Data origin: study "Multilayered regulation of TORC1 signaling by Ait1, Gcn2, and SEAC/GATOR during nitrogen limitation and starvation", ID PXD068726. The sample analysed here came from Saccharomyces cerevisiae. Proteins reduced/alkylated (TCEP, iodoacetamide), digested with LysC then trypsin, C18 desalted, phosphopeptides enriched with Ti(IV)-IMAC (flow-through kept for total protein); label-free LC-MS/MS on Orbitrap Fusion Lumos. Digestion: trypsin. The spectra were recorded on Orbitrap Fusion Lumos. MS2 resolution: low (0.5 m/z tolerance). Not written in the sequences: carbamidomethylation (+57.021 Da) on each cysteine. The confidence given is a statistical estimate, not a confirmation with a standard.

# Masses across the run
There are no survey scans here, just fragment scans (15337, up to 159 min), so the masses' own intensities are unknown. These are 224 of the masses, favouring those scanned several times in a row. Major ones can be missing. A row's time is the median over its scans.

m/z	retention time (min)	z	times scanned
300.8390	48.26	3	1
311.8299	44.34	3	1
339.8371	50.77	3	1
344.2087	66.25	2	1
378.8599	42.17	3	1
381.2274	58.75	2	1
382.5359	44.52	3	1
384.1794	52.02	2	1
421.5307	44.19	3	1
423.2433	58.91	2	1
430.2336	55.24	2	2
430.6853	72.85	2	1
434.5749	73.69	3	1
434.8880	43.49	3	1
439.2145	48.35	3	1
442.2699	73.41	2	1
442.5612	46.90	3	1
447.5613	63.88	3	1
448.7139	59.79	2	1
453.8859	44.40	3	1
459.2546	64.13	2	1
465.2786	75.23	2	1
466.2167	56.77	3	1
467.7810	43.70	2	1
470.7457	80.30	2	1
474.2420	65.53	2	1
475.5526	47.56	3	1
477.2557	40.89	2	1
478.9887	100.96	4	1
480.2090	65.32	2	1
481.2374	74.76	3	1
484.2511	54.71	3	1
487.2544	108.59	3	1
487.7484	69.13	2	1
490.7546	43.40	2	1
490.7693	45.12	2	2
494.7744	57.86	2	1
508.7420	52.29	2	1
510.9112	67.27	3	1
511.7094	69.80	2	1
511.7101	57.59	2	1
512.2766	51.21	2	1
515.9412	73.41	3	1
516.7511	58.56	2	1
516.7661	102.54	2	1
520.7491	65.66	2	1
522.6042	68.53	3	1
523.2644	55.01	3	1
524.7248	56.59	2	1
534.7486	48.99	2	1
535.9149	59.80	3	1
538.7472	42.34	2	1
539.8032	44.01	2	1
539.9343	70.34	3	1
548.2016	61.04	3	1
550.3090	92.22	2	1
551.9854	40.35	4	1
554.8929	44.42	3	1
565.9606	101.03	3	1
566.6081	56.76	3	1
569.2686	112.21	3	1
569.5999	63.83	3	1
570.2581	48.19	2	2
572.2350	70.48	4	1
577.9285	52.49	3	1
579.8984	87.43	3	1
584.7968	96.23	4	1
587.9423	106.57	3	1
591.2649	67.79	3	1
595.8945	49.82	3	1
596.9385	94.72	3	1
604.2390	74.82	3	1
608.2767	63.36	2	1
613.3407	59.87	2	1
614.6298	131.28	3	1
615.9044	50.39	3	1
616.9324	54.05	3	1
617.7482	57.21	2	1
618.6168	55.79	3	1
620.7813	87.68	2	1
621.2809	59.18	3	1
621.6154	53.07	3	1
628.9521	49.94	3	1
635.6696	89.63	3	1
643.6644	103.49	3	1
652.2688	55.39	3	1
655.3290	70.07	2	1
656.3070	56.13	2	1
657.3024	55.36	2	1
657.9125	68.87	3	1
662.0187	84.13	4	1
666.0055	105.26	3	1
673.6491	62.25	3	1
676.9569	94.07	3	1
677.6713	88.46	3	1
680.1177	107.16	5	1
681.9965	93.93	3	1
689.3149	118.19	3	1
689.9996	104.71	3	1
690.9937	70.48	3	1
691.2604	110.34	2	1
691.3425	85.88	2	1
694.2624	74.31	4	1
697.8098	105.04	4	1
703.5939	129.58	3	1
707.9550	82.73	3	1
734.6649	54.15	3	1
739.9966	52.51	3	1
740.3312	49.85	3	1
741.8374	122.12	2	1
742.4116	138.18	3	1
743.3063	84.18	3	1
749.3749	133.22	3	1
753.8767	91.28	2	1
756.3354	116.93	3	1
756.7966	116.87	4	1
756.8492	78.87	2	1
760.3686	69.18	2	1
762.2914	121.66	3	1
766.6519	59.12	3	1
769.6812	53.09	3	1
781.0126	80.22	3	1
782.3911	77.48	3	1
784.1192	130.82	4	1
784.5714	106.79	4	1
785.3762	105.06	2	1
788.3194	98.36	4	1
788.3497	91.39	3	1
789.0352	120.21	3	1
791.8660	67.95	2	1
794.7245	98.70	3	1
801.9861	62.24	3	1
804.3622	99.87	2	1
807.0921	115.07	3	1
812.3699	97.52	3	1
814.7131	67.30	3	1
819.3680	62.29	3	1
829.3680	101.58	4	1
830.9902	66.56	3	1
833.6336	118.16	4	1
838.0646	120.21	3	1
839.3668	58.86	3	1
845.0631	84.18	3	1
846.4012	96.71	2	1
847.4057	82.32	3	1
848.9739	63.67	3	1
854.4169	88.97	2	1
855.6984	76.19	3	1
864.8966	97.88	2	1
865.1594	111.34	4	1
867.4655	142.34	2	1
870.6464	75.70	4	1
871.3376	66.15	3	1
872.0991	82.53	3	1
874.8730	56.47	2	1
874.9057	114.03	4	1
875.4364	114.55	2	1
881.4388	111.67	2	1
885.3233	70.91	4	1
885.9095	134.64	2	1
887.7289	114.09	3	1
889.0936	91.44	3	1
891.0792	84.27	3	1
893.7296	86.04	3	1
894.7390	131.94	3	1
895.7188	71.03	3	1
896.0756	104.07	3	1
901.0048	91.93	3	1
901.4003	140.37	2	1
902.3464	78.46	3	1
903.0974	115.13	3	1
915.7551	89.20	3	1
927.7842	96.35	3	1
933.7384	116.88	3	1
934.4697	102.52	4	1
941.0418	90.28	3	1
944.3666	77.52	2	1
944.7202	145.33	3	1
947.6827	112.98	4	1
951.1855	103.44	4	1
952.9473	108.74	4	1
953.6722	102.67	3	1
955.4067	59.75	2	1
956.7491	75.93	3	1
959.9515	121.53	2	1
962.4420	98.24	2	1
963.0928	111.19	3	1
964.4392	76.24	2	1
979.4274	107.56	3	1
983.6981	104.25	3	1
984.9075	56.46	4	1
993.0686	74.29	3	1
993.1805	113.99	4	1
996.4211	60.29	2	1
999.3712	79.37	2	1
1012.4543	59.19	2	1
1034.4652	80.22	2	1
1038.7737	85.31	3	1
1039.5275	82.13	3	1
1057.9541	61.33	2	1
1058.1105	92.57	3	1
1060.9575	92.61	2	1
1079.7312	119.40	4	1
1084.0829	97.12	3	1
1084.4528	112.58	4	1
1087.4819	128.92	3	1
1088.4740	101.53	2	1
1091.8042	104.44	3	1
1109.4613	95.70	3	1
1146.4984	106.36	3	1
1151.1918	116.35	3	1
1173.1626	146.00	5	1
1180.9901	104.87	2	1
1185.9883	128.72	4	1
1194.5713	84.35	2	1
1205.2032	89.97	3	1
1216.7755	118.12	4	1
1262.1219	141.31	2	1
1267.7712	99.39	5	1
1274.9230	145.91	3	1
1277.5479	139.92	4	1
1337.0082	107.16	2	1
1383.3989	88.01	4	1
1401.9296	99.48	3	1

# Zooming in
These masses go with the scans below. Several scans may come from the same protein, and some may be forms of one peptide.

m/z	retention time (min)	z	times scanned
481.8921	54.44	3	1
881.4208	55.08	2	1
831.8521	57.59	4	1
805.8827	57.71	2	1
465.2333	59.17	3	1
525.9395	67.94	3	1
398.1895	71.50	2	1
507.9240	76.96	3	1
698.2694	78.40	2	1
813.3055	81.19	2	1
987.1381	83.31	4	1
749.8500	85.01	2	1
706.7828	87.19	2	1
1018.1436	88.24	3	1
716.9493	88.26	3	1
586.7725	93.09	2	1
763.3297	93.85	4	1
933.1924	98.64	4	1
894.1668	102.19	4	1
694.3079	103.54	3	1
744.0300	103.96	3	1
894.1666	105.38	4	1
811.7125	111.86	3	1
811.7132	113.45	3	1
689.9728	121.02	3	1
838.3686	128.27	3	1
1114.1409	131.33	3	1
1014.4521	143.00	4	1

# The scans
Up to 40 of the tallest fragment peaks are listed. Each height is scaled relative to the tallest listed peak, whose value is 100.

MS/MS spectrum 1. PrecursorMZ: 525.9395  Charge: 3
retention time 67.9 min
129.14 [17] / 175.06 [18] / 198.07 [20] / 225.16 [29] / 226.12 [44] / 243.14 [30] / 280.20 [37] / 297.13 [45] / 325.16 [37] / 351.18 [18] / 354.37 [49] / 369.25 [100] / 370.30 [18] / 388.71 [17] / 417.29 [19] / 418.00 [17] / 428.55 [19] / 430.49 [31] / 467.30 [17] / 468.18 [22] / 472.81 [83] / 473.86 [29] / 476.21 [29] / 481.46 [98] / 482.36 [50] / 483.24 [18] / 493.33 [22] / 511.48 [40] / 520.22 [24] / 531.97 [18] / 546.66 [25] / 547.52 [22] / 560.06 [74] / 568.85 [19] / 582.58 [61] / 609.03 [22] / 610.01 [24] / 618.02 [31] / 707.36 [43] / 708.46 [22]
Marked peaks:
175.06 → y1 +R
369.25 → y3 +PP
482.36 → y4 +L
707.36 → y6 +PK
354.37 → y6²⁺
531.97 → y9²⁺ +STS[Phospho]
582.58 → y10²⁺ +T
618.02 → y11²⁺ +A
243.14 → b2 +QN
351.18 → y3-H2O
568.85 → y11-H3PO4²⁺
225.16 → b2-H2O
226.12 → b2-NH3
388.71 → y10³⁺ or y7-H3PO4²⁺
493.33 → precursor-H3PO4³⁺
520.22 → precursor-H2O³⁺
370.30 → y3 iso1
483.24 → y4 iso1
708.46 → y6 iso1
Possible peptides:
1. QNVATSTS[Phospho]PKLPPR (confidence 0.75)
2. QNVATS[Phospho]TSPKLPPR (confidence 0.10)
3. QNVATST[Phospho]SPKLPPR (confidence 0.10)
These differ only in where the modification sits.
Protein: GTPase-activating protein GYP5 (GYP5, Q12344)

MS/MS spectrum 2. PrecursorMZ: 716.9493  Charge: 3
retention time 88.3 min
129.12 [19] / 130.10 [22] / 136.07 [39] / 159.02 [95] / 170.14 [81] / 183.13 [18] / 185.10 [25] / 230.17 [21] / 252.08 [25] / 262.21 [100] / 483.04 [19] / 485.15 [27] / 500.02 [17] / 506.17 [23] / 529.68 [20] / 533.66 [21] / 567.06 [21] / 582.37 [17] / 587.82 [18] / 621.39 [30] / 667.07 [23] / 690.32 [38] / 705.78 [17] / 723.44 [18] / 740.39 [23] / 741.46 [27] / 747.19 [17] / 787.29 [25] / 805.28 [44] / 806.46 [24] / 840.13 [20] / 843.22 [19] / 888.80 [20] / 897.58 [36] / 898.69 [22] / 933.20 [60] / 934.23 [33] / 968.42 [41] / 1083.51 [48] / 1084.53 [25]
Marked peaks:
262.21 → y2 +SR
506.17 → y4 +ED
621.39 → y5 +D
888.80 → y14²⁺
740.39 → b6
968.42 → b8 +LD
1083.51 → b9 +D
690.32 → y6-H3PO4
805.28 → y7-H3PO4
582.37 → y9-H2O²⁺
840.13 → y14-H3PO4²⁺
897.58 → y15-H3PO4²⁺
933.20 → y16-H3PO4²⁺
723.44 → b6-NH3
230.17 → a2
485.15 → b8²⁺ or y8-H3PO4²⁺
136.07 → immonium Y
159.02 → immonium W
806.46 → y7-H3PO4 iso1
1084.53 → b9 iso1
Possible peptides:
1. WADRPNLDDYDS[Phospho]DEDSR (confidence 0.99)
Protein: Bromodomain-containing factor 1 (BDF1, P35817)

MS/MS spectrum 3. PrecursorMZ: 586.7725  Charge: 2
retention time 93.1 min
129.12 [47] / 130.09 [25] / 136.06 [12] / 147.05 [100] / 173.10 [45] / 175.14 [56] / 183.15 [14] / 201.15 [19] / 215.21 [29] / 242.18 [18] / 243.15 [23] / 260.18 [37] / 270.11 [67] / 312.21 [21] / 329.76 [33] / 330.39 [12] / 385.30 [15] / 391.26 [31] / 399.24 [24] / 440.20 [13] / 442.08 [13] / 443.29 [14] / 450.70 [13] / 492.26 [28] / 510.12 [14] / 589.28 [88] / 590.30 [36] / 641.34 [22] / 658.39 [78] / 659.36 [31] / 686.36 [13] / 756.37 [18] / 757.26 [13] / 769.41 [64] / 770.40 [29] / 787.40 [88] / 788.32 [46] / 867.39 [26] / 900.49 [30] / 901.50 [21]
Marked peaks:
391.26 → y3 +MLK
492.26 → y4 +T
589.28 → y5 +P
756.37 → y6 +S[Phospho]
443.29 → y7²⁺ +E
175.14 → b2 +SS
129.12 → y1-H2O
242.18 → y2-H2O
243.15 → y2-NH3
658.39 → y6-H3PO4
329.76 → y6-H3PO4²⁺
787.40 → y7-H3PO4
867.39 → y7-H2O
900.49 → y8-H3PO4
450.70 → y8-H3PO4²⁺
270.11 → b3-H2O
399.24 → b4-H2O
147.05 → y1 or a2
260.18 → y2 or a3
590.30 → y5 iso1
659.36 → y6-H3PO4 iso1
788.32 → y7-H3PO4 iso1
901.50 → y8-H3PO4 iso1
Possible peptides:
1. SSLES[Phospho]PTMLK (confidence 0.99)
Protein: Regulator of calcineurin 2 (RCN2, Q12044)

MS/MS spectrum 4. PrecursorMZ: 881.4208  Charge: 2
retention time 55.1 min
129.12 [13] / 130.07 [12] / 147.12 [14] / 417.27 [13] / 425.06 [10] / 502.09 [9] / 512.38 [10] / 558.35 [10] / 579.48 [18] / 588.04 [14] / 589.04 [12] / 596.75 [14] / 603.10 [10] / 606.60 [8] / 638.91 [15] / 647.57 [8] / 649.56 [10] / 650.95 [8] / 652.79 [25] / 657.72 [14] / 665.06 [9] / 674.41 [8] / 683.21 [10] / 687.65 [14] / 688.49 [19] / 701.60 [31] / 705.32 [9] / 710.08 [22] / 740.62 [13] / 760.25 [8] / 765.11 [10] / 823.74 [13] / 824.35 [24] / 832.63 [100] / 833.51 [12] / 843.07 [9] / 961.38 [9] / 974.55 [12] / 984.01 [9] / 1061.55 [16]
Marked peaks:
147.12 → y1 +K
603.10 → y5
512.38 → b4
649.56 → b5 +H
701.60 → b11²⁺
417.27 → b7-H3PO4²⁺
1061.55 → b9-H3PO4
652.79 → b11-H3PO4²⁺
710.08 → b12-H3PO4²⁺
129.12 → a1 or y1-H2O
832.63 → precursor-H3PO4²⁺
Possible peptides:
1. RIIEHS[Phospho]DVENENVK (confidence 0.99)
Protein: Ubiquitin carboxyl-terminal hydrolase 1 (UBP1, P25037)

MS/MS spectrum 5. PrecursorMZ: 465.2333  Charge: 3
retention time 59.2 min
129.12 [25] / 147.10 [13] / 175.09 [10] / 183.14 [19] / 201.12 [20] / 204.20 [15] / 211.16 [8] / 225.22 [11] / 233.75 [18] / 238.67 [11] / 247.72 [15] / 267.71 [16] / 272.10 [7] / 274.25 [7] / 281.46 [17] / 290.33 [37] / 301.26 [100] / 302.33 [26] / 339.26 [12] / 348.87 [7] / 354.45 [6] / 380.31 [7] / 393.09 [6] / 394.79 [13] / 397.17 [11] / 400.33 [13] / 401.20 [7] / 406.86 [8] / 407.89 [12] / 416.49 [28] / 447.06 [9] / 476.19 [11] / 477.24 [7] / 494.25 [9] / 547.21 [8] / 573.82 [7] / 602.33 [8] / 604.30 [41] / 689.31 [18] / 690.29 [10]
Marked peaks:
147.10 → y1 +K
204.20 → y2 +G
301.26 → y3 +P
400.33 → y4 +V
602.33 → y6 +SD
689.31 → y7 +S
129.12 → y1-H2O
183.14 → b2-NH3
494.25 → b5-H3PO4
247.72 → b5-H3PO4²⁺
547.21 → b10²⁺ or b11-H3PO4²⁺
690.29 → y7 iso1
Possible peptides:
1. AKQS[Phospho]PLSSDVPGK (confidence 0.95)
Protein: Probable lipase MIL1 (MIL1, P43564)

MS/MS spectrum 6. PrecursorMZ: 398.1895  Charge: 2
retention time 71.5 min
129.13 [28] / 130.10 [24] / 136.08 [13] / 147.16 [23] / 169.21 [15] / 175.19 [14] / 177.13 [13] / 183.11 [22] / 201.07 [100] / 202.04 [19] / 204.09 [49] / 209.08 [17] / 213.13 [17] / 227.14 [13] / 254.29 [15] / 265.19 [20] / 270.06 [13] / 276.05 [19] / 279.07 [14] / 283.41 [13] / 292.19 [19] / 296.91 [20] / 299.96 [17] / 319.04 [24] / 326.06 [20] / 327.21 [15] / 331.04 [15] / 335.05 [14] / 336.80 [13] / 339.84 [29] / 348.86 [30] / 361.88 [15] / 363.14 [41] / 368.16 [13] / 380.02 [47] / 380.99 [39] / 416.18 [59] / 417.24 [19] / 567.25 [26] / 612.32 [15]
Marked peaks:
147.16 → y1 +K
204.09 → y2 +G
319.04 → y3 +D
416.18 → y4 +P
380.02 → b3 +IS[Phospho]V
129.13 → y1-H2O
183.11 → b2-H3PO4
348.86 → precursor-H3PO4²⁺
417.24 → y4 iso1
Possible peptides:
1. IS[Phospho]VPDGK (confidence 0.95)
Protein: Vacuolar transporter chaperone 3 complex subunit 3 (VTC3, Q02725)

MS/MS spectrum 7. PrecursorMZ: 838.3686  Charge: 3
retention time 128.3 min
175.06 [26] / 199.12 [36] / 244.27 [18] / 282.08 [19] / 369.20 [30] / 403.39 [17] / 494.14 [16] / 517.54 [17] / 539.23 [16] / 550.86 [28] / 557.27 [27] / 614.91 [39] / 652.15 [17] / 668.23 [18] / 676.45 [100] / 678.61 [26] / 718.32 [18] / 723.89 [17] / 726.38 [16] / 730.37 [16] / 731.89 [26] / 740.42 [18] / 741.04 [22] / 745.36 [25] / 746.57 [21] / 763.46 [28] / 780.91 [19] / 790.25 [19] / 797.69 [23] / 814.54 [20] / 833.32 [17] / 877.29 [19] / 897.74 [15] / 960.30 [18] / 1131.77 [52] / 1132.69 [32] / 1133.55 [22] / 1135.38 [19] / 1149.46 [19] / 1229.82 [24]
Marked peaks:
175.06 → y1 +R
369.20 → y3 +PP
676.45 → y6 +PPL
763.46 → y7 +S
1229.82 → y11
614.91 → y11²⁺
833.32 → b8
Possible peptides:
1. GDNSSENEVS[Phospho]AIPTTS[Phospho]SPPLPPR with an M+1 precursor (confidence 0.20)
2. GDNSSENEVS[Phospho]AIPTTSS[Phospho]PPLPPR with an M+1 precursor (confidence 0.20)
3. GDNSSENEVS[Phospho]AIPTT[Phospho]SSPPLPPR with an M+1 precursor (confidence 0.10)
4. GDNSSENEVS[Phospho]AIPT[Phospho]TSSPPLPPR with an M+1 precursor (confidence 0.10)
These differ only in where the modification sits.
Protein: GTPase-activating protein GYP5 (GYP5, Q12344), if the peptide is right

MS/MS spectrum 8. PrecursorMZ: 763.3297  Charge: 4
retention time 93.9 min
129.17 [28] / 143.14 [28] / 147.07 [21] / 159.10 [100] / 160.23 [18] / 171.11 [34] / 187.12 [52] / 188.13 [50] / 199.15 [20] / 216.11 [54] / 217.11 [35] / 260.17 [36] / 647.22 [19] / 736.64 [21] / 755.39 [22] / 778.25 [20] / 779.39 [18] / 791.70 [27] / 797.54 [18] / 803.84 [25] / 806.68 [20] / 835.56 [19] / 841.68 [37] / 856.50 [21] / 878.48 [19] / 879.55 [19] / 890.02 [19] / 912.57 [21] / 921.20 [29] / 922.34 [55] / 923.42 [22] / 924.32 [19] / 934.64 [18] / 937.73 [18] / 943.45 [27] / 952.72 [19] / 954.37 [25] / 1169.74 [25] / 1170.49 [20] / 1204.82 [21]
Marked peaks:
147.07 → y1 +K
260.17 → y2 +I
647.22 → y5 +EEE
778.25 → y6 +M
922.34 → y8 +GS
841.68 → y14²⁺
216.11 → b2 +NT
129.17 → y1-H2O
890.02 → y15-H2O²⁺
878.48 → y16-H3PO4²⁺
1204.82 → y22-H3PO4²⁺
199.15 → b2-NH3
923.42 → y8 iso1
Possible peptides:
1. NTDTIASEVHEGDNHS[Phospho]NNLGSMEEEIK (confidence 0.55)
2. NTDT[Phospho]IASEVHEGDNHSNNLGSMEEEIK (confidence 0.15)
3. NTDTIAS[Phospho]EVHEGDNHSNNLGSMEEEIK (confidence 0.15)
These differ only in where the modification sits.
Protein: GTPase-activating protein GYP5 (GYP5, Q12344)

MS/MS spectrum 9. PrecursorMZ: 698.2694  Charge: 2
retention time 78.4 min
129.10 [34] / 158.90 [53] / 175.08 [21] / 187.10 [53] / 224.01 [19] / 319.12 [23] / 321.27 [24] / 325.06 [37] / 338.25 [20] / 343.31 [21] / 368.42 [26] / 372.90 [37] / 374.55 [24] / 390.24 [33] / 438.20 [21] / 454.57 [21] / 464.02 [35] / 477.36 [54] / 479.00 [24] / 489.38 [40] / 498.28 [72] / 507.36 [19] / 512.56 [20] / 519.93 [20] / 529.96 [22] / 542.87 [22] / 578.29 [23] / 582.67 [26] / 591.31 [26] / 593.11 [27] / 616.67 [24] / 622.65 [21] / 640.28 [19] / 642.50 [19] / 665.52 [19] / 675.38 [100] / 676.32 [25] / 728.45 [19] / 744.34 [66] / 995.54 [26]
Marked peaks:
175.08 → y1 +R
319.12 → y3 +GS
390.24 → y4 +A
477.36 → y5 +S
578.29 → y6 +T
675.38 → y7 +P
338.25 → y7²⁺
187.10 → b2 +DA
744.34 → y8-H3PO4
372.90 → y8-H3PO4²⁺
676.32 → y7 iso1
Possible peptides:
1. DASS[Phospho]LS[Phospho]PTSAGSR (confidence 0.55)
2. DAS[Phospho]SLS[Phospho]PTSAGSR (confidence 0.45)
These differ only in where the modification sits.
Protein: Bromodomain-containing factor 1 (BDF1, P35817)

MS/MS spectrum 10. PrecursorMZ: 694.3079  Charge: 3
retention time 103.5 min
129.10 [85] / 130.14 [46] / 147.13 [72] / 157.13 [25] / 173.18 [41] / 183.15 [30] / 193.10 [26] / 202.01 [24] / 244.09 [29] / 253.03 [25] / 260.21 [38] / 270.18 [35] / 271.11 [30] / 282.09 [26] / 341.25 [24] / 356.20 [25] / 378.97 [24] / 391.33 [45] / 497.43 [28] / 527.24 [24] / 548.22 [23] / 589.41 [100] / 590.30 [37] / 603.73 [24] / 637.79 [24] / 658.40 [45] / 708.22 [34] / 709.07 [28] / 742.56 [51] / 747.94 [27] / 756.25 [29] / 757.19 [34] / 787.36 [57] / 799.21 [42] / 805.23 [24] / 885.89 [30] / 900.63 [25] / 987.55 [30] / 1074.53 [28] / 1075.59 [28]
Relative to scan 3, the neutral mass is about 908.37 Da heavier. Recurring here: scan 3's y3, y5 and y6.
Marked peaks:
147.13 → y1 +K
260.21 → y2 +L
391.33 → y3 +M
589.41 → y5 +PT
756.25 → y6 +S[Phospho]
378.97 → y6²⁺
757.19 → y13²⁺
202.01 → b3 +GGS
129.10 → y1-H2O
658.40 → y6-H3PO4
787.36 → y7-H3PO4
900.63 → y8-H3PO4
1074.53 → y10-H3PO4
747.94 → y13-H2O²⁺
708.22 → y12²⁺ or y13-H3PO4²⁺
590.30 → y5 iso1
Possible peptides:
1. GGSSLS[Phospho]PDKSSLES[Phospho]PTMLK (confidence 0.65)
2. GGSS[Phospho]LSPDKSSLES[Phospho]PTMLK (confidence 0.25)
3. GGS[Phospho]SLSPDKSSLES[Phospho]PTMLK (confidence 0.05)
These differ only in where the modification sits.
Protein: Regulator of calcineurin 2 (RCN2, Q12044)

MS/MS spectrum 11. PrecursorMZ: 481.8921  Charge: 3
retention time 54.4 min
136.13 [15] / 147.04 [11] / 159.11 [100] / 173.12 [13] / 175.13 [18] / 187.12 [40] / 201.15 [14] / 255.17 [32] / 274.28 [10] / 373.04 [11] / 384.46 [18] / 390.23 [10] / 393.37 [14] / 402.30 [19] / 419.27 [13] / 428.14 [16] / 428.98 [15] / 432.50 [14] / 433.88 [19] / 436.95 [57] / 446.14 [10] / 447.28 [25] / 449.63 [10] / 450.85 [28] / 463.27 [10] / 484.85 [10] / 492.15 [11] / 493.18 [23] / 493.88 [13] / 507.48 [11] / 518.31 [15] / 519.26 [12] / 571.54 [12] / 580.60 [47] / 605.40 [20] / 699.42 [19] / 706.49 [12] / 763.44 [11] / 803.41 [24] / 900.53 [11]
Marked peaks:
147.04 → y1 +K
390.23 → y3 +SR
447.28 → y4 +G
518.31 → y5 +A
605.40 → y6 +S
706.49 → y7 +T
803.41 → y8 +P
402.30 → y8²⁺
187.12 → b2 +DA
571.54 → b12²⁺
393.37 → y8-H2O²⁺
436.95 → y9-H3PO4²⁺
580.60 → y12-H3PO4²⁺
159.11 → a2
449.63 → precursor-H3PO4³⁺
Possible peptides:
1. DASSLS[Phospho]PTSAGSRK (confidence 0.80)
2. DASS[Phospho]LSPTSAGSRK (confidence 0.15)
3. DAS[Phospho]SLSPTSAGSRK (confidence 0.05)
These differ only in where the modification sits.
Protein: Bromodomain-containing factor 1 (BDF1, P35817)

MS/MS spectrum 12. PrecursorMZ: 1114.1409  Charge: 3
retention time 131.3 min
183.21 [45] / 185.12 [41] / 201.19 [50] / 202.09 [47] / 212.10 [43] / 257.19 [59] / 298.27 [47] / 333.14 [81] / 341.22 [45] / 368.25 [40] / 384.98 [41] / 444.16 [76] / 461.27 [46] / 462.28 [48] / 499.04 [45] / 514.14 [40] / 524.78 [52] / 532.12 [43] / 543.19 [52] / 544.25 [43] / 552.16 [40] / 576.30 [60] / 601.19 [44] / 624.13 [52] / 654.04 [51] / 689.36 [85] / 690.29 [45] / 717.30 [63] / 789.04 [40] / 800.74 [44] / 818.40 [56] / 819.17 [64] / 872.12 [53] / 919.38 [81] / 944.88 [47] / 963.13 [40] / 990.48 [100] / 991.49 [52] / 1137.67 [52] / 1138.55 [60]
Marked peaks: nothing assigned
Possible peptides: unknown

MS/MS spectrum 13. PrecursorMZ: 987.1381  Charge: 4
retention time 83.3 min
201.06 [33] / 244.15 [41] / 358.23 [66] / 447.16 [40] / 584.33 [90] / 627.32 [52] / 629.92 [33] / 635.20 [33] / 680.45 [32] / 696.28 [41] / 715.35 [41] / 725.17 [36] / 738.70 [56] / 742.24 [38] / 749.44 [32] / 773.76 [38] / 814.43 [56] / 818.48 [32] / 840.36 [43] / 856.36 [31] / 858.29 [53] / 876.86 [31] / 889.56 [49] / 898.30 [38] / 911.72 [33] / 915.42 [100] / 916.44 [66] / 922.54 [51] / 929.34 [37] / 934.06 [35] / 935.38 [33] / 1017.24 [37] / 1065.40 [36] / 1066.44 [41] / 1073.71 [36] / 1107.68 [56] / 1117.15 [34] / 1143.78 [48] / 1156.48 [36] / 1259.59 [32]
Marked peaks:
447.16 → y4
584.33 → y5 +H
715.35 → y6 +M
358.23 → y6²⁺
814.43 → y7 +V
915.42 → y8 +T
629.92 → y11²⁺ +DDL
1017.24 → y18²⁺
916.44 → y8 iso1
Possible peptides:
1. ES[Phospho]GEHTDEESNSS[Phospho]PEHDCGLSNQDDLTVMHTQAK with an M+1 precursor (confidence 0.20)
2. ESGEHT[Phospho]DEESNSS[Phospho]PEHDCGLSNQDDLTVMHTQAK with an M+1 precursor (confidence 0.15)
3. ESGEHTDEES[Phospho]NSS[Phospho]PEHDCGLSNQDDLTVMHTQAK with an M+1 precursor (confidence 0.10)
4. ESGEHTDEESNS[Phospho]S[Phospho]PEHDCGLSNQDDLTVMHTQAK with an M+1 precursor (confidence 0.10)
These differ only in where the modification sits.
Protein: Probable lipase MIL1 (MIL1, P43564), if the peptide is right

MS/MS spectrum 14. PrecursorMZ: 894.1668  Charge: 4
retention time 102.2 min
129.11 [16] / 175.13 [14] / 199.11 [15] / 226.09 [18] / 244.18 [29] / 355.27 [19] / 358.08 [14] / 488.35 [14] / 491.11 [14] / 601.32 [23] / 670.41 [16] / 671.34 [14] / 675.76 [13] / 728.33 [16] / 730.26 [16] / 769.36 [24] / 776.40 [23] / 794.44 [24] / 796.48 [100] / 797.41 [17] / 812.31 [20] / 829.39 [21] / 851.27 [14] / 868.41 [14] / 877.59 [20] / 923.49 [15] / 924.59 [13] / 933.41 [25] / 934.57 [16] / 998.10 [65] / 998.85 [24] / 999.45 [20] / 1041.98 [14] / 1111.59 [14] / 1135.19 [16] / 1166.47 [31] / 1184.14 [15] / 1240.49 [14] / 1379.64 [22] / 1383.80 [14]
Marked peaks:
244.18 → y2 +PK
488.35 → y4 +DE
601.32 → y5 +L
998.85 → y25³⁺
794.44 → b7
923.49 → b8 +E
1166.47 → b10 +NE
1379.64 → b12 +NV
933.41 → b16²⁺
998.10 → b17²⁺ +E
129.11 → y1-H2O
226.09 → y2-H2O
355.27 → y3-H2O
670.41 → y6-H3PO4
769.36 → y7-H3PO4
1111.59 → y10-H3PO4
776.40 → b7-H2O
199.11 → a2
Possible peptides:
1. IIEHSDVENENVKDNEELQEIDNVS[Phospho]LDEPK (confidence 0.99)
Protein: Ubiquitin carboxyl-terminal hydrolase 1 (UBP1, P25037)

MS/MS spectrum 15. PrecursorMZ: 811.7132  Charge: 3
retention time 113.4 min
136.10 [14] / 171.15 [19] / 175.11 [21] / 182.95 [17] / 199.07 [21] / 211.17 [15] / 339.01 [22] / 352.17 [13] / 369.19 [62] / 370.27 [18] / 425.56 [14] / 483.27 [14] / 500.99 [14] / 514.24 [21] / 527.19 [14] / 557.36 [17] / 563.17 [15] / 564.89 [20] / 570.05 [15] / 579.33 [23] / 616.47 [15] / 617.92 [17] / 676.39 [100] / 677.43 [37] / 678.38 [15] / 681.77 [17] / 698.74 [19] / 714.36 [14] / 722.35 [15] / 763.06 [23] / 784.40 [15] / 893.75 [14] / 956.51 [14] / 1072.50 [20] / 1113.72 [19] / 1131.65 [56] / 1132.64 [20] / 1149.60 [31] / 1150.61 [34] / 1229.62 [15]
Marked peaks:
175.11 → y1 +R
369.19 → y3 +PP
579.33 → y5 +PL
676.39 → y6 +P
1149.60 → y11
352.17 → y3-NH3
681.77 → b13-H2O²⁺
370.27 → y3 iso1
677.43 → y6 iso1
Possible peptides:
1. GDNSS[Phospho]ENEVSAIPTTSSPPLPPR with an M+1 precursor (confidence 0.20)
2. GDNS[Phospho]SENEVSAIPTTSSPPLPPR with an M+1 precursor (confidence 0.20)
3. GDNSSENEVSAIPTTS[Phospho]SPPLPPR with an M+1 precursor (confidence 0.20)
4. GDNSSENEVSAIPTTSS[Phospho]PPLPPR with an M+1 precursor (confidence 0.15)
These differ only in where the modification sits.
Protein: GTPase-activating protein GYP5 (GYP5, Q12344), if the peptide is right

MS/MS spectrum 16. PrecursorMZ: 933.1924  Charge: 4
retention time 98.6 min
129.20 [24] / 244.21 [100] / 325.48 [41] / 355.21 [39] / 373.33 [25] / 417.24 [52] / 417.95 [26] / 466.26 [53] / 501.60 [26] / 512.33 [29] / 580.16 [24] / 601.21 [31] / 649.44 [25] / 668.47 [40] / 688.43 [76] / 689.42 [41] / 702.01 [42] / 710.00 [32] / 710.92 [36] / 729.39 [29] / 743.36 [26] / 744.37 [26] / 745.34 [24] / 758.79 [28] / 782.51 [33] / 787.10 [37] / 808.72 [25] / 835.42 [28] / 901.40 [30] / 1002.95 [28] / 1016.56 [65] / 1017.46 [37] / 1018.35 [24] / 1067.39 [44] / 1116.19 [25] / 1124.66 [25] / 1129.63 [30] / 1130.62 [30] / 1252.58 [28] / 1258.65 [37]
Against scan 4, this peptide measures about 1967.91 Da heavier. The peaks in common include that scan's b4, b5 and b11²⁺.
Marked peaks:
244.21 → y2 +PK
373.33 → y3 +E
601.21 → y5 +LD
688.43 → y6 +S
901.40 → y8 +NV
1016.56 → y9 +D
1129.63 → y10 +I
1258.65 → y11 +E
512.33 → b4
649.44 → b5 +H
325.48 → b5²⁺
466.26 → b7²⁺ +S[Phospho]D
580.16 → b9²⁺ +VE
702.01 → b11²⁺ +NE
758.79 → b12²⁺ +N
808.72 → b13²⁺ +V
1116.19 → b18²⁺
417.24 → b7-H3PO4²⁺
710.00 → b12-H3PO4²⁺
1002.95 → b17-H3PO4²⁺
1252.58 → b21-H3PO4²⁺
835.42 → b21-H3PO4³⁺
129.20 → a1 or y1-H2O
355.21 → a3 or y3-H2O
689.42 → y6 iso1
1017.46 → y9 iso1
Possible peptides:
1. RIIEHS[Phospho]DVENENVKDNEELQEIDNVSLDEPK (confidence 0.99)
Protein: Ubiquitin carboxyl-terminal hydrolase 1 (UBP1, P25037)

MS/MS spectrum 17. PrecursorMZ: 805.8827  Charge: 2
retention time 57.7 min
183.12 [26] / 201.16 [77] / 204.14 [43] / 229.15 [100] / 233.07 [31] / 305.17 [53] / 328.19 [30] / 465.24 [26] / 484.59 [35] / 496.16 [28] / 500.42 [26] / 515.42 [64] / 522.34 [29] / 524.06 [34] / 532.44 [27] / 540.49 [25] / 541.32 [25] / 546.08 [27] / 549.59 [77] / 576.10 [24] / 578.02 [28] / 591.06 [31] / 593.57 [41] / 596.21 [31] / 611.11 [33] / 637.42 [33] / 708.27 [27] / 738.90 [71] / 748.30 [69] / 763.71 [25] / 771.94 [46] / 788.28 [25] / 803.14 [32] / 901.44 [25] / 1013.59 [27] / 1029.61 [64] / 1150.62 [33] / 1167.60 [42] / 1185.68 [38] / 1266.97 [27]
Marked peaks:
204.14 → y2 +GK
305.17 → y3 +T
1029.61 → y9
515.42 → y9²⁺
229.15 → b2 +EV
328.19 → b3 +V
1185.68 → y11-H3PO4
593.57 → y11-H3PO4²⁺
201.16 → a2
Possible peptides:
1. EVVSS[Phospho]PENREVTGK (confidence 0.90)
Protein: GTPase-activating protein GYP5 (GYP5, Q12344)

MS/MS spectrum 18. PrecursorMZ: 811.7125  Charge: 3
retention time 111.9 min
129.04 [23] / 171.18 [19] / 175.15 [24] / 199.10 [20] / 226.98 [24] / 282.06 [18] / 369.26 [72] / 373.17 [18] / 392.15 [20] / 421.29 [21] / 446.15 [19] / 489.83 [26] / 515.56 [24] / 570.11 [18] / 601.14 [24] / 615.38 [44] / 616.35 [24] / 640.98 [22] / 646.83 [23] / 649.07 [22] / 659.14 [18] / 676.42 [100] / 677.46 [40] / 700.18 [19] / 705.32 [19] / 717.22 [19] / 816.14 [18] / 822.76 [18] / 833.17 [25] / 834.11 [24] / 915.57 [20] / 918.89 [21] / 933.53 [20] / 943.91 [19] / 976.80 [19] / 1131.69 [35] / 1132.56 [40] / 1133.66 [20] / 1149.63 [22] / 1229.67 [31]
Marked peaks:
175.15 → y1 +R
369.26 → y3 +PP
676.42 → y6 +PPL
1132.56 → y10
1229.67 → y11 +P
615.38 → y11²⁺
833.17 → b8
933.53 → y9-H3PO4
1131.69 → y11-H3PO4
816.14 → y16-H3PO4²⁺
677.46 → y6 iso1
1133.66 → y10 iso1
Possible peptides:
1. GDNSSENEVSAIPTTSS[Phospho]PPLPPR with an M+1 precursor (confidence 0.75)
2. GDNSSENEVSAIPTTS[Phospho]SPPLPPR with an M+1 precursor (confidence 0.10)
3. GDNSSENEVSAIPTT[Phospho]SSPPLPPR with an M+1 precursor (confidence 0.05)
These differ only in where the modification sits.
Protein: GTPase-activating protein GYP5 (GYP5, Q12344)

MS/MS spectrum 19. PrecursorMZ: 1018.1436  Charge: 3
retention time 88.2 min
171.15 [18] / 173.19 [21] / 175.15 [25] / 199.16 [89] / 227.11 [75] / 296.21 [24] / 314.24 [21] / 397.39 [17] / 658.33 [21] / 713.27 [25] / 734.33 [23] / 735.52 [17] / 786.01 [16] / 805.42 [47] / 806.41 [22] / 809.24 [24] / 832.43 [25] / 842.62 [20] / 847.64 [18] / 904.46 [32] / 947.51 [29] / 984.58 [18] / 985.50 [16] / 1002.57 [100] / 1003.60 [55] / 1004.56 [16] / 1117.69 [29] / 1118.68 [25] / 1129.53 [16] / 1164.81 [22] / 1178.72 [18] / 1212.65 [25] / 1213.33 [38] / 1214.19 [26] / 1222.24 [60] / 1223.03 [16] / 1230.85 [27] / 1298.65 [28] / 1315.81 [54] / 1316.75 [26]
Marked peaks: nothing assigned
Possible peptides: unknown

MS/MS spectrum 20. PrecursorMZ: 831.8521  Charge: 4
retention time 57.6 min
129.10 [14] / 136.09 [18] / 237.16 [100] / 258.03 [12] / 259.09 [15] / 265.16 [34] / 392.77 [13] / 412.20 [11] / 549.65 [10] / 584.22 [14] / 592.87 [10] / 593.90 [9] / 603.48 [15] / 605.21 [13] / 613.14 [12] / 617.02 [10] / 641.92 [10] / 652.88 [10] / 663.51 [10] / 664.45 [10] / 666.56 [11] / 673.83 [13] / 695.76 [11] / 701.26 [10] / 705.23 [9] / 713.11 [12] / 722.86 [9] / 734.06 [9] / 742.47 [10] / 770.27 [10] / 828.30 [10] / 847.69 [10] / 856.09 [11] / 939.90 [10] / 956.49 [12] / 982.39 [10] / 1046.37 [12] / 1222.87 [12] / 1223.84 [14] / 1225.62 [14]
Marked peaks:
412.20 → y3 +HKK
584.22 → y5 +AT
713.11 → y6 +E
828.30 → y7 +D
956.49 → y8 +Q
265.16 → b2 +TY
258.03 → y2-NH3
1225.62 → y11-H3PO4
856.09 → y16-H3PO4²⁺
237.16 → a2
136.09 → immonium Y
Possible peptides:
1. TYEEIEQNEHNEEGNGQES[Phospho]AQDEATHKK (confidence 0.85)
Protein: Ubiquitin carboxyl-terminal hydrolase 1 (UBP1, P25037)

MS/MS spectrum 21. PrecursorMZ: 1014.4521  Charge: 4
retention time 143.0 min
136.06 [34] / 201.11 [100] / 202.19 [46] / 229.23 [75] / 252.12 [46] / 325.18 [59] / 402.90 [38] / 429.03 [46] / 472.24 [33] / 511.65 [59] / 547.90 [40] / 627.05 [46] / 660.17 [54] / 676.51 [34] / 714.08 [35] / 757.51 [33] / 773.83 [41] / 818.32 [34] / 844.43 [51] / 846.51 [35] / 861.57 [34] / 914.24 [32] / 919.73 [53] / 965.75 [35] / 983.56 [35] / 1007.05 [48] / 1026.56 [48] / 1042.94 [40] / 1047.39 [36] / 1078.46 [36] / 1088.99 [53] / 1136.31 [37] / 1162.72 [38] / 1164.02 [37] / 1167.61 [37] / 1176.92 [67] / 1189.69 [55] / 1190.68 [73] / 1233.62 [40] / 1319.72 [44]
Marked peaks:
844.43 → y8
1189.69 → y11 +ETD
1233.62 → y21²⁺
229.23 → b2 +DI
1319.72 → b24-H3PO4²⁺
201.11 → a2
660.17 → y6 or y12²⁺
136.06 → immonium Y
Possible peptides:
1. DISNYDPLNGEVDGVTS[Phospho]DDEDEYIEETDALGNTIKK with an M+1 precursor (confidence 0.30)
2. DISNYDPLNGEVDGVTSDDEDEY[Phospho]IEETDALGNTIKK with an M+1 precursor (confidence 0.30)
3. DISNYDPLNGEVDGVT[Phospho]SDDEDEYIEETDALGNTIKK with an M+1 precursor (confidence 0.15)
4. DISNY[Phospho]DPLNGEVDGVTSDDEDEYIEETDALGNTIKK with an M+1 precursor (confidence 0.05)
These differ only in where the modification sits.
Protein: Ubiquitin carboxyl-terminal hydrolase 1 (UBP1, P25037)

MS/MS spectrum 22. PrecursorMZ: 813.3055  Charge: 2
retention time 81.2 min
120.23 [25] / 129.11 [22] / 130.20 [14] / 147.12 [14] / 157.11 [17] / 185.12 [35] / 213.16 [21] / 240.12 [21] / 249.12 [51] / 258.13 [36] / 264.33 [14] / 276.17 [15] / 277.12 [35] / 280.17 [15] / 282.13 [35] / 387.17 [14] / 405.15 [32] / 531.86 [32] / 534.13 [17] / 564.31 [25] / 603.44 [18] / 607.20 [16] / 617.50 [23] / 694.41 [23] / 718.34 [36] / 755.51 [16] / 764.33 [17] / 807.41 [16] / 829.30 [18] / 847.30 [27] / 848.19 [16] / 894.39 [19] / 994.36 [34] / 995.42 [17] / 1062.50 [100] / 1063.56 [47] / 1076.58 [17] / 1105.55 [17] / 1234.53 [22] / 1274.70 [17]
Marked peaks:
147.12 → y1 +K
276.17 → y2 +E
277.12 → b2 +FE
129.11 → y1-H2O
258.13 → y2-H2O
718.34 → y6-H3PO4
847.30 → y7-H3PO4
249.12 → a2
387.17 → b3-H2O or y3-H2O
405.15 → y3 or b3
534.13 → y4 or b4
994.36 → y8-H3PO4 or b8-H3PO4
764.33 → precursor-H3PO4²⁺
848.19 → y7-H3PO4 iso1
Possible peptides:
1. FEQEFEDS[Phospho]EEEK (confidence 0.99)
Protein: Ubiquitin carboxyl-terminal hydrolase 1 (UBP1, P25037)

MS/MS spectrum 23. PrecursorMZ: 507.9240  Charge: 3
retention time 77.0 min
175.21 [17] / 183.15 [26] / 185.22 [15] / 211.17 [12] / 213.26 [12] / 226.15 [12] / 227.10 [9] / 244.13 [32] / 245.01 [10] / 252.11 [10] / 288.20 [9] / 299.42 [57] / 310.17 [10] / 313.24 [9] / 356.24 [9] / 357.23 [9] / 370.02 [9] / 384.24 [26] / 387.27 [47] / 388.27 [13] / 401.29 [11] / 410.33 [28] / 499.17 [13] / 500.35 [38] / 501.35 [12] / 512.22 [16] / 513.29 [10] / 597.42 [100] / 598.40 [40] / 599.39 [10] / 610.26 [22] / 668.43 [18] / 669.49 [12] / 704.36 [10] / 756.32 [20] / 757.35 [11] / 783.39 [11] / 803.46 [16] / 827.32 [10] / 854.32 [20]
Marked peaks:
175.21 → y1 +R
288.20 → y2 +I
387.27 → y3 +V
500.35 → y4 +I
597.42 → y5 +P
299.42 → y5²⁺
668.43 → y6 +A
783.39 → y7 +D
244.13 → b2 +RS
610.26 → b5 +S[Phospho]AQ
370.02 → b6²⁺ +E
854.32 → b7 +D
226.15 → b2-H2O
313.24 → b3-H3PO4
384.24 → b4-H3PO4
756.32 → b7-H3PO4
827.32 → b8-H3PO4
388.27 → y3 iso1
501.35 → y4 iso1
598.40 → y5 iso1
757.35 → b7-H3PO4 iso1
Possible peptides:
1. RSS[Phospho]AQEDAPIVIR (confidence 0.65)
2. RS[Phospho]SAQEDAPIVIR (confidence 0.35)
These differ only in where the modification sits.
Protein: Bromodomain-containing factor 1 (BDF1, P35817)

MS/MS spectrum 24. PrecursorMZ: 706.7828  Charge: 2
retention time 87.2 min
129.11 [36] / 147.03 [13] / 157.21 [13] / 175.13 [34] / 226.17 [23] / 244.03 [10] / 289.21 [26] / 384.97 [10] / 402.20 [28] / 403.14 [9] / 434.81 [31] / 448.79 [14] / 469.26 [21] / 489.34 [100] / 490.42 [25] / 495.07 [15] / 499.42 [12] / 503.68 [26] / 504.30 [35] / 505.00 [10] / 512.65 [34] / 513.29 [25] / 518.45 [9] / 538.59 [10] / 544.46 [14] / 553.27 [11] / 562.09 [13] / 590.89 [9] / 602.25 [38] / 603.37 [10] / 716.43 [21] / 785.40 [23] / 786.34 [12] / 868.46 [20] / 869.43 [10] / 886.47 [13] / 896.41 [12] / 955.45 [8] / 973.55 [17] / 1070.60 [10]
Marked peaks:
175.13 → y1 +R
289.21 → y2 +N
402.20 → y3 +L
489.34 → y4 +S
602.25 → y5 +L
716.43 → y6 +N
785.40 → y7-H3PO4
886.47 → y8-H3PO4
973.55 → y9-H3PO4
244.03 → b3-H3PO4
157.21 → y1-H2O or b2-H3PO4
403.14 → y3 iso1
490.42 → y4 iso1
603.37 → y5 iso1
786.34 → y7-H3PO4 iso1
Possible peptides:
1. SS[Phospho]SSTS[Phospho]NLSLNR (confidence 0.35)
2. S[Phospho]SSSTS[Phospho]NLSLNR (confidence 0.30)
3. SS[Phospho]SST[Phospho]SNLSLNR (confidence 0.10)
4. S[Phospho]SSST[Phospho]SNLSLNR (confidence 0.05)
These differ only in where the modification sits.
Protein: Regulator of calcineurin 2 (RCN2, Q12044), if the peptide is right

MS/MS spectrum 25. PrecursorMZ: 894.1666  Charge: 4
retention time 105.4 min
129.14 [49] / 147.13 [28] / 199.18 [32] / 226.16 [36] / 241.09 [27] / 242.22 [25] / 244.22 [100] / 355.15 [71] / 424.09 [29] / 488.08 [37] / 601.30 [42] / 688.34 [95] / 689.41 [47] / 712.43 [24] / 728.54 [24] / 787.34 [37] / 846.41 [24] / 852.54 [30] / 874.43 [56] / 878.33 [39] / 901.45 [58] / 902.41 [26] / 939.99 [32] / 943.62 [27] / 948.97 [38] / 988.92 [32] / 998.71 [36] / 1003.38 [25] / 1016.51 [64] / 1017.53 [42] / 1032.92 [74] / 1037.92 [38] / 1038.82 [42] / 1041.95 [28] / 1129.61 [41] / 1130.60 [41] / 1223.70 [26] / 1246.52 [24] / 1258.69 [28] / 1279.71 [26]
Same precursor as scan 14, but 3 min later. A modification may sit on another residue here, which would move the fragments between the two sites. Recurring here: that scan's y2, y4 and y5.
Marked peaks:
147.13 → y1 +K
244.22 → y2 +P
488.08 → y4 +DE
601.30 → y5 +L
688.34 → y6 +S
787.34 → y7 +V
901.45 → y8 +N
1016.51 → y9 +D
1129.61 → y10 +I
1258.69 → y11 +E
874.43 → b7
1003.38 → b8 +E
1246.52 → b10 +NE
1037.92 → b17²⁺
1279.71 → b21²⁺
129.14 → y1-H2O
226.16 → y2-H2O
988.92 → b17-H3PO4²⁺
199.18 → a2
846.41 → a7
689.41 → y6 iso1
902.41 → y8 iso1
1017.53 → y9 iso1
Possible peptides:
1. IIEHS[Phospho]DVENENVKDNEELQEIDNVSLDEPK (confidence 0.90)
Protein: Ubiquitin carboxyl-terminal hydrolase 1 (UBP1, P25037)

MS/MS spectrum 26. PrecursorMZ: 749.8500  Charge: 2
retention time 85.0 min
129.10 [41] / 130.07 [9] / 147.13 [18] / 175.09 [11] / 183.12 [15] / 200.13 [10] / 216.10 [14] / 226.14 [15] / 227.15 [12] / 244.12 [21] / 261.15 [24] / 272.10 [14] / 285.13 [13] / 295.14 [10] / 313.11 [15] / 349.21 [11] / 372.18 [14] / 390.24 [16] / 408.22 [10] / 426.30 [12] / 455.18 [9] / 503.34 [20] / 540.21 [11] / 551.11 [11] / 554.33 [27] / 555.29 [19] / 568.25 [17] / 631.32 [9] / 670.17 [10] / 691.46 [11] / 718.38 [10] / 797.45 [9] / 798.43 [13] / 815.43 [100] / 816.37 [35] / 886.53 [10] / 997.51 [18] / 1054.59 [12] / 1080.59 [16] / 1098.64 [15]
Marked peaks:
261.15 → y2 +NK
390.24 → y3 +E
503.34 → y4 +L
631.32 → y5 +Q
718.38 → y6 +S
815.43 → y7 +P
408.22 → y7²⁺
175.09 → b2 +SS
129.10 → y1-H2O
244.12 → y2-NH3
372.18 → y3-H2O
797.45 → y7-H2O
798.43 → y7-NH3
997.51 → y9-H3PO4
1098.64 → y10-H3PO4
285.13 → b3-H2O
147.13 → y1 or a2
816.37 → y7 iso1
Possible peptides:
1. SSQTS[Phospho]LPSQLENK (confidence 0.75)
2. SSQT[Phospho]SLPSQLENK (confidence 0.25)
These differ only in where the modification sits.
Protein: Regulator of calcineurin 2 (RCN2, Q12044)

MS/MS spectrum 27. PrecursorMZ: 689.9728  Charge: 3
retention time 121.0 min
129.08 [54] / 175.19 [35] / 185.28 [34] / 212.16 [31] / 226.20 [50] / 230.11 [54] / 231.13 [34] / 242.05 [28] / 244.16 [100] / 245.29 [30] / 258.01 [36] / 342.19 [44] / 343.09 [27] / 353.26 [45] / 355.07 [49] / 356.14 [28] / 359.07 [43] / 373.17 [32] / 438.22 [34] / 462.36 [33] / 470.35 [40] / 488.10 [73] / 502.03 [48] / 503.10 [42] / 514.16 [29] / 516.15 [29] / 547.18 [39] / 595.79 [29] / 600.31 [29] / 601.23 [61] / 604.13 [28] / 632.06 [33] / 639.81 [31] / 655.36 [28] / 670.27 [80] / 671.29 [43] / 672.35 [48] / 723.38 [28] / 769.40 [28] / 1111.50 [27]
Marked peaks:
244.16 → y2 +PK
373.17 → y3 +E
230.11 → b2 +DN
359.07 → b3 +E
129.08 → y1-H2O
226.20 → y2-H2O
769.40 → y7-H3PO4
1111.50 → y10-H3PO4
488.10 → b4 or y4
601.23 → y5 or b5
670.27 → y6-H3PO4 or y11²⁺
Possible peptides:
1. DNEELQEIDNVS[Phospho]LDEPK with an M+1 precursor (confidence 0.99)
Protein: Ubiquitin carboxyl-terminal hydrolase 1 (UBP1, P25037)

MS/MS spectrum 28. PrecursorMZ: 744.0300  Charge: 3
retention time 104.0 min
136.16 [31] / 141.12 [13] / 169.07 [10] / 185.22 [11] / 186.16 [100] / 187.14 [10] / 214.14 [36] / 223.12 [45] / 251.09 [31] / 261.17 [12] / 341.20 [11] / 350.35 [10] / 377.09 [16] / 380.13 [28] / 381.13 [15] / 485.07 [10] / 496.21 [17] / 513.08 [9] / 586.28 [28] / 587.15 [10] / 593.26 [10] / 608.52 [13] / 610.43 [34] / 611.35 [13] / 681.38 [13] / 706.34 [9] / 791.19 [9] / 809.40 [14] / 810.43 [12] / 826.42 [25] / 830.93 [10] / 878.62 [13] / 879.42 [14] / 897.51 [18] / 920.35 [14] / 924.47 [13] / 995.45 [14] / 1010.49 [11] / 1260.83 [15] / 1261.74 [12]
Marked peaks:
261.17 → y2 +NK
610.43 → y5 +PHD
681.38 → y6 +A
341.20 → y6²⁺
809.40 → y8 +GA
1260.83 → y12
706.34 → y19³⁺
214.14 → b2 +NV
496.21 → y4-NH3
593.26 → y5-NH3
920.35 → y9-NH3
826.42 → y15-H2O²⁺
878.62 → y17-H3PO4²⁺
186.16 → a2
377.09 → b3 or y7²⁺
879.42 → y16²⁺ or b17-H3PO4²⁺
136.16 → immonium Y
611.35 → y5 iso1
1261.74 → y12 iso1
Possible peptides:
1. NVYPSVET[Phospho]PLLQGAAPHDNK (confidence 0.70)
2. NVYPS[Phospho]VETPLLQGAAPHDNK (confidence 0.20)
These differ only in where the modification sits.
Protein: Protein SNA4 (SNA4, Q07549)

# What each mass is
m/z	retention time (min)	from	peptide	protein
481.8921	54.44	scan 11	DASSLS[Phospho]PTSAGSRK (site uncertain)	BDF1
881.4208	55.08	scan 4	RIIEHS[Phospho]DVENENVK	UBP1
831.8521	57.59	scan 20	TYEEIEQNEHNEEGNGQES[Phospho]AQDEATHKK	UBP1
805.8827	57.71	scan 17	EVVSS[Phospho]PENREVTGK	GYP5
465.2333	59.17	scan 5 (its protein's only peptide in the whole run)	AKQS[Phospho]PLSSDVPGK	MIL1 (rests on one peptide)
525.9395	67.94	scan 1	QNVATSTS[Phospho]PKLPPR (site uncertain)	GYP5
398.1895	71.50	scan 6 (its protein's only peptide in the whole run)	IS[Phospho]VPDGK	VTC3 (rests on one peptide)
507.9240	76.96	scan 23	RSS[Phospho]AQEDAPIVIR (site uncertain)	BDF1
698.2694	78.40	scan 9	DASS[Phospho]LS[Phospho]PTSAGSR (site uncertain)	BDF1
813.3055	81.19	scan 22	FEQEFEDS[Phospho]EEEK	UBP1
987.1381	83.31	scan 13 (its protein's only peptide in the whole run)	ES[Phospho]GEHTDEESNSS[Phospho]PEHDCGLSNQDDLTVMHTQAK with an M+1 precursor (only a guess)	MIL1, if the peptide is right (rests on one peptide)
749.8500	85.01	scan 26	SSQTS[Phospho]LPSQLENK (site uncertain)	RCN2
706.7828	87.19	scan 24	SS[Phospho]SSTS[Phospho]NLSLNR (only a guess)	RCN2, if the peptide is right
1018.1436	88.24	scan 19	unlabelled	-
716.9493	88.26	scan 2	WADRPNLDDYDS[Phospho]DEDSR	BDF1
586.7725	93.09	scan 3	SSLES[Phospho]PTMLK	RCN2
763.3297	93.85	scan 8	NTDTIASEVHEGDNHS[Phospho]NNLGSMEEEIK (site uncertain)	GYP5
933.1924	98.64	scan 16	RIIEHS[Phospho]DVENENVKDNEELQEIDNVSLDEPK	UBP1
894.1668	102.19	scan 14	IIEHSDVENENVKDNEELQEIDNVS[Phospho]LDEPK	UBP1
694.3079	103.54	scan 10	GGSSLS[Phospho]PDKSSLES[Phospho]PTMLK (site uncertain)	RCN2
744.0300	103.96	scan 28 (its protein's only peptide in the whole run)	NVYPSVET[Phospho]PLLQGAAPHDNK (site uncertain)	SNA4 (rests on one peptide)
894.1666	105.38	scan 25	IIEHS[Phospho]DVENENVKDNEELQEIDNVSLDEPK	UBP1
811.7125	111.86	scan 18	GDNSSENEVSAIPTTSS[Phospho]PPLPPR with an M+1 precursor (site uncertain)	GYP5
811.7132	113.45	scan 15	GDNSS[Phospho]ENEVSAIPTTSSPPLPPR with an M+1 precursor (only a guess)	GYP5, if the peptide is right
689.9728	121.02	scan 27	DNEELQEIDNVS[Phospho]LDEPK with an M+1 precursor	UBP1
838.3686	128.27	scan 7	GDNSSENEVS[Phospho]AIPTTS[Phospho]SPPLPPR with an M+1 precursor (only a guess)	GYP5, if the peptide is right
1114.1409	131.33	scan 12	unlabelled	-
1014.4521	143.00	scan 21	DISNYDPLNGEVDGVTS[Phospho]DDEDEYIEETDALGNTIKK with an M+1 precursor (site uncertain)	UBP1

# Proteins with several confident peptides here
- Scans 1, 8, 17 and 18: 4 peptides of GTPase-activating protein GYP5 (GYP5, Q12344). These scans cover residues 10-36, 153-166 and 265-301 of its 894 residues. Scans 7 and 15 may belong here too.
- Scans 2, 9, 11 and 23: 4 peptides of Bromodomain-containing factor 1 (BDF1, P35817). These scans cover residues 268-280, 418-434 and 610-623 of its 686 residues.
- Scans 3, 10 and 26: 3 peptides of Regulator of calcineurin 2 (RCN2, Q12044). These scans cover residues 147-165 and 197-209 of its 265 residues. Scan 24 may belong here too.
- Scans 4, 14, 16, 20, 21, 22, 25 and 27: 7 peptides of Ubiquitin carboxyl-terminal hydrolase 1 (UBP1, P25037). These scans cover residues 136-163, 548-559 and 577-643 of its 809 residues.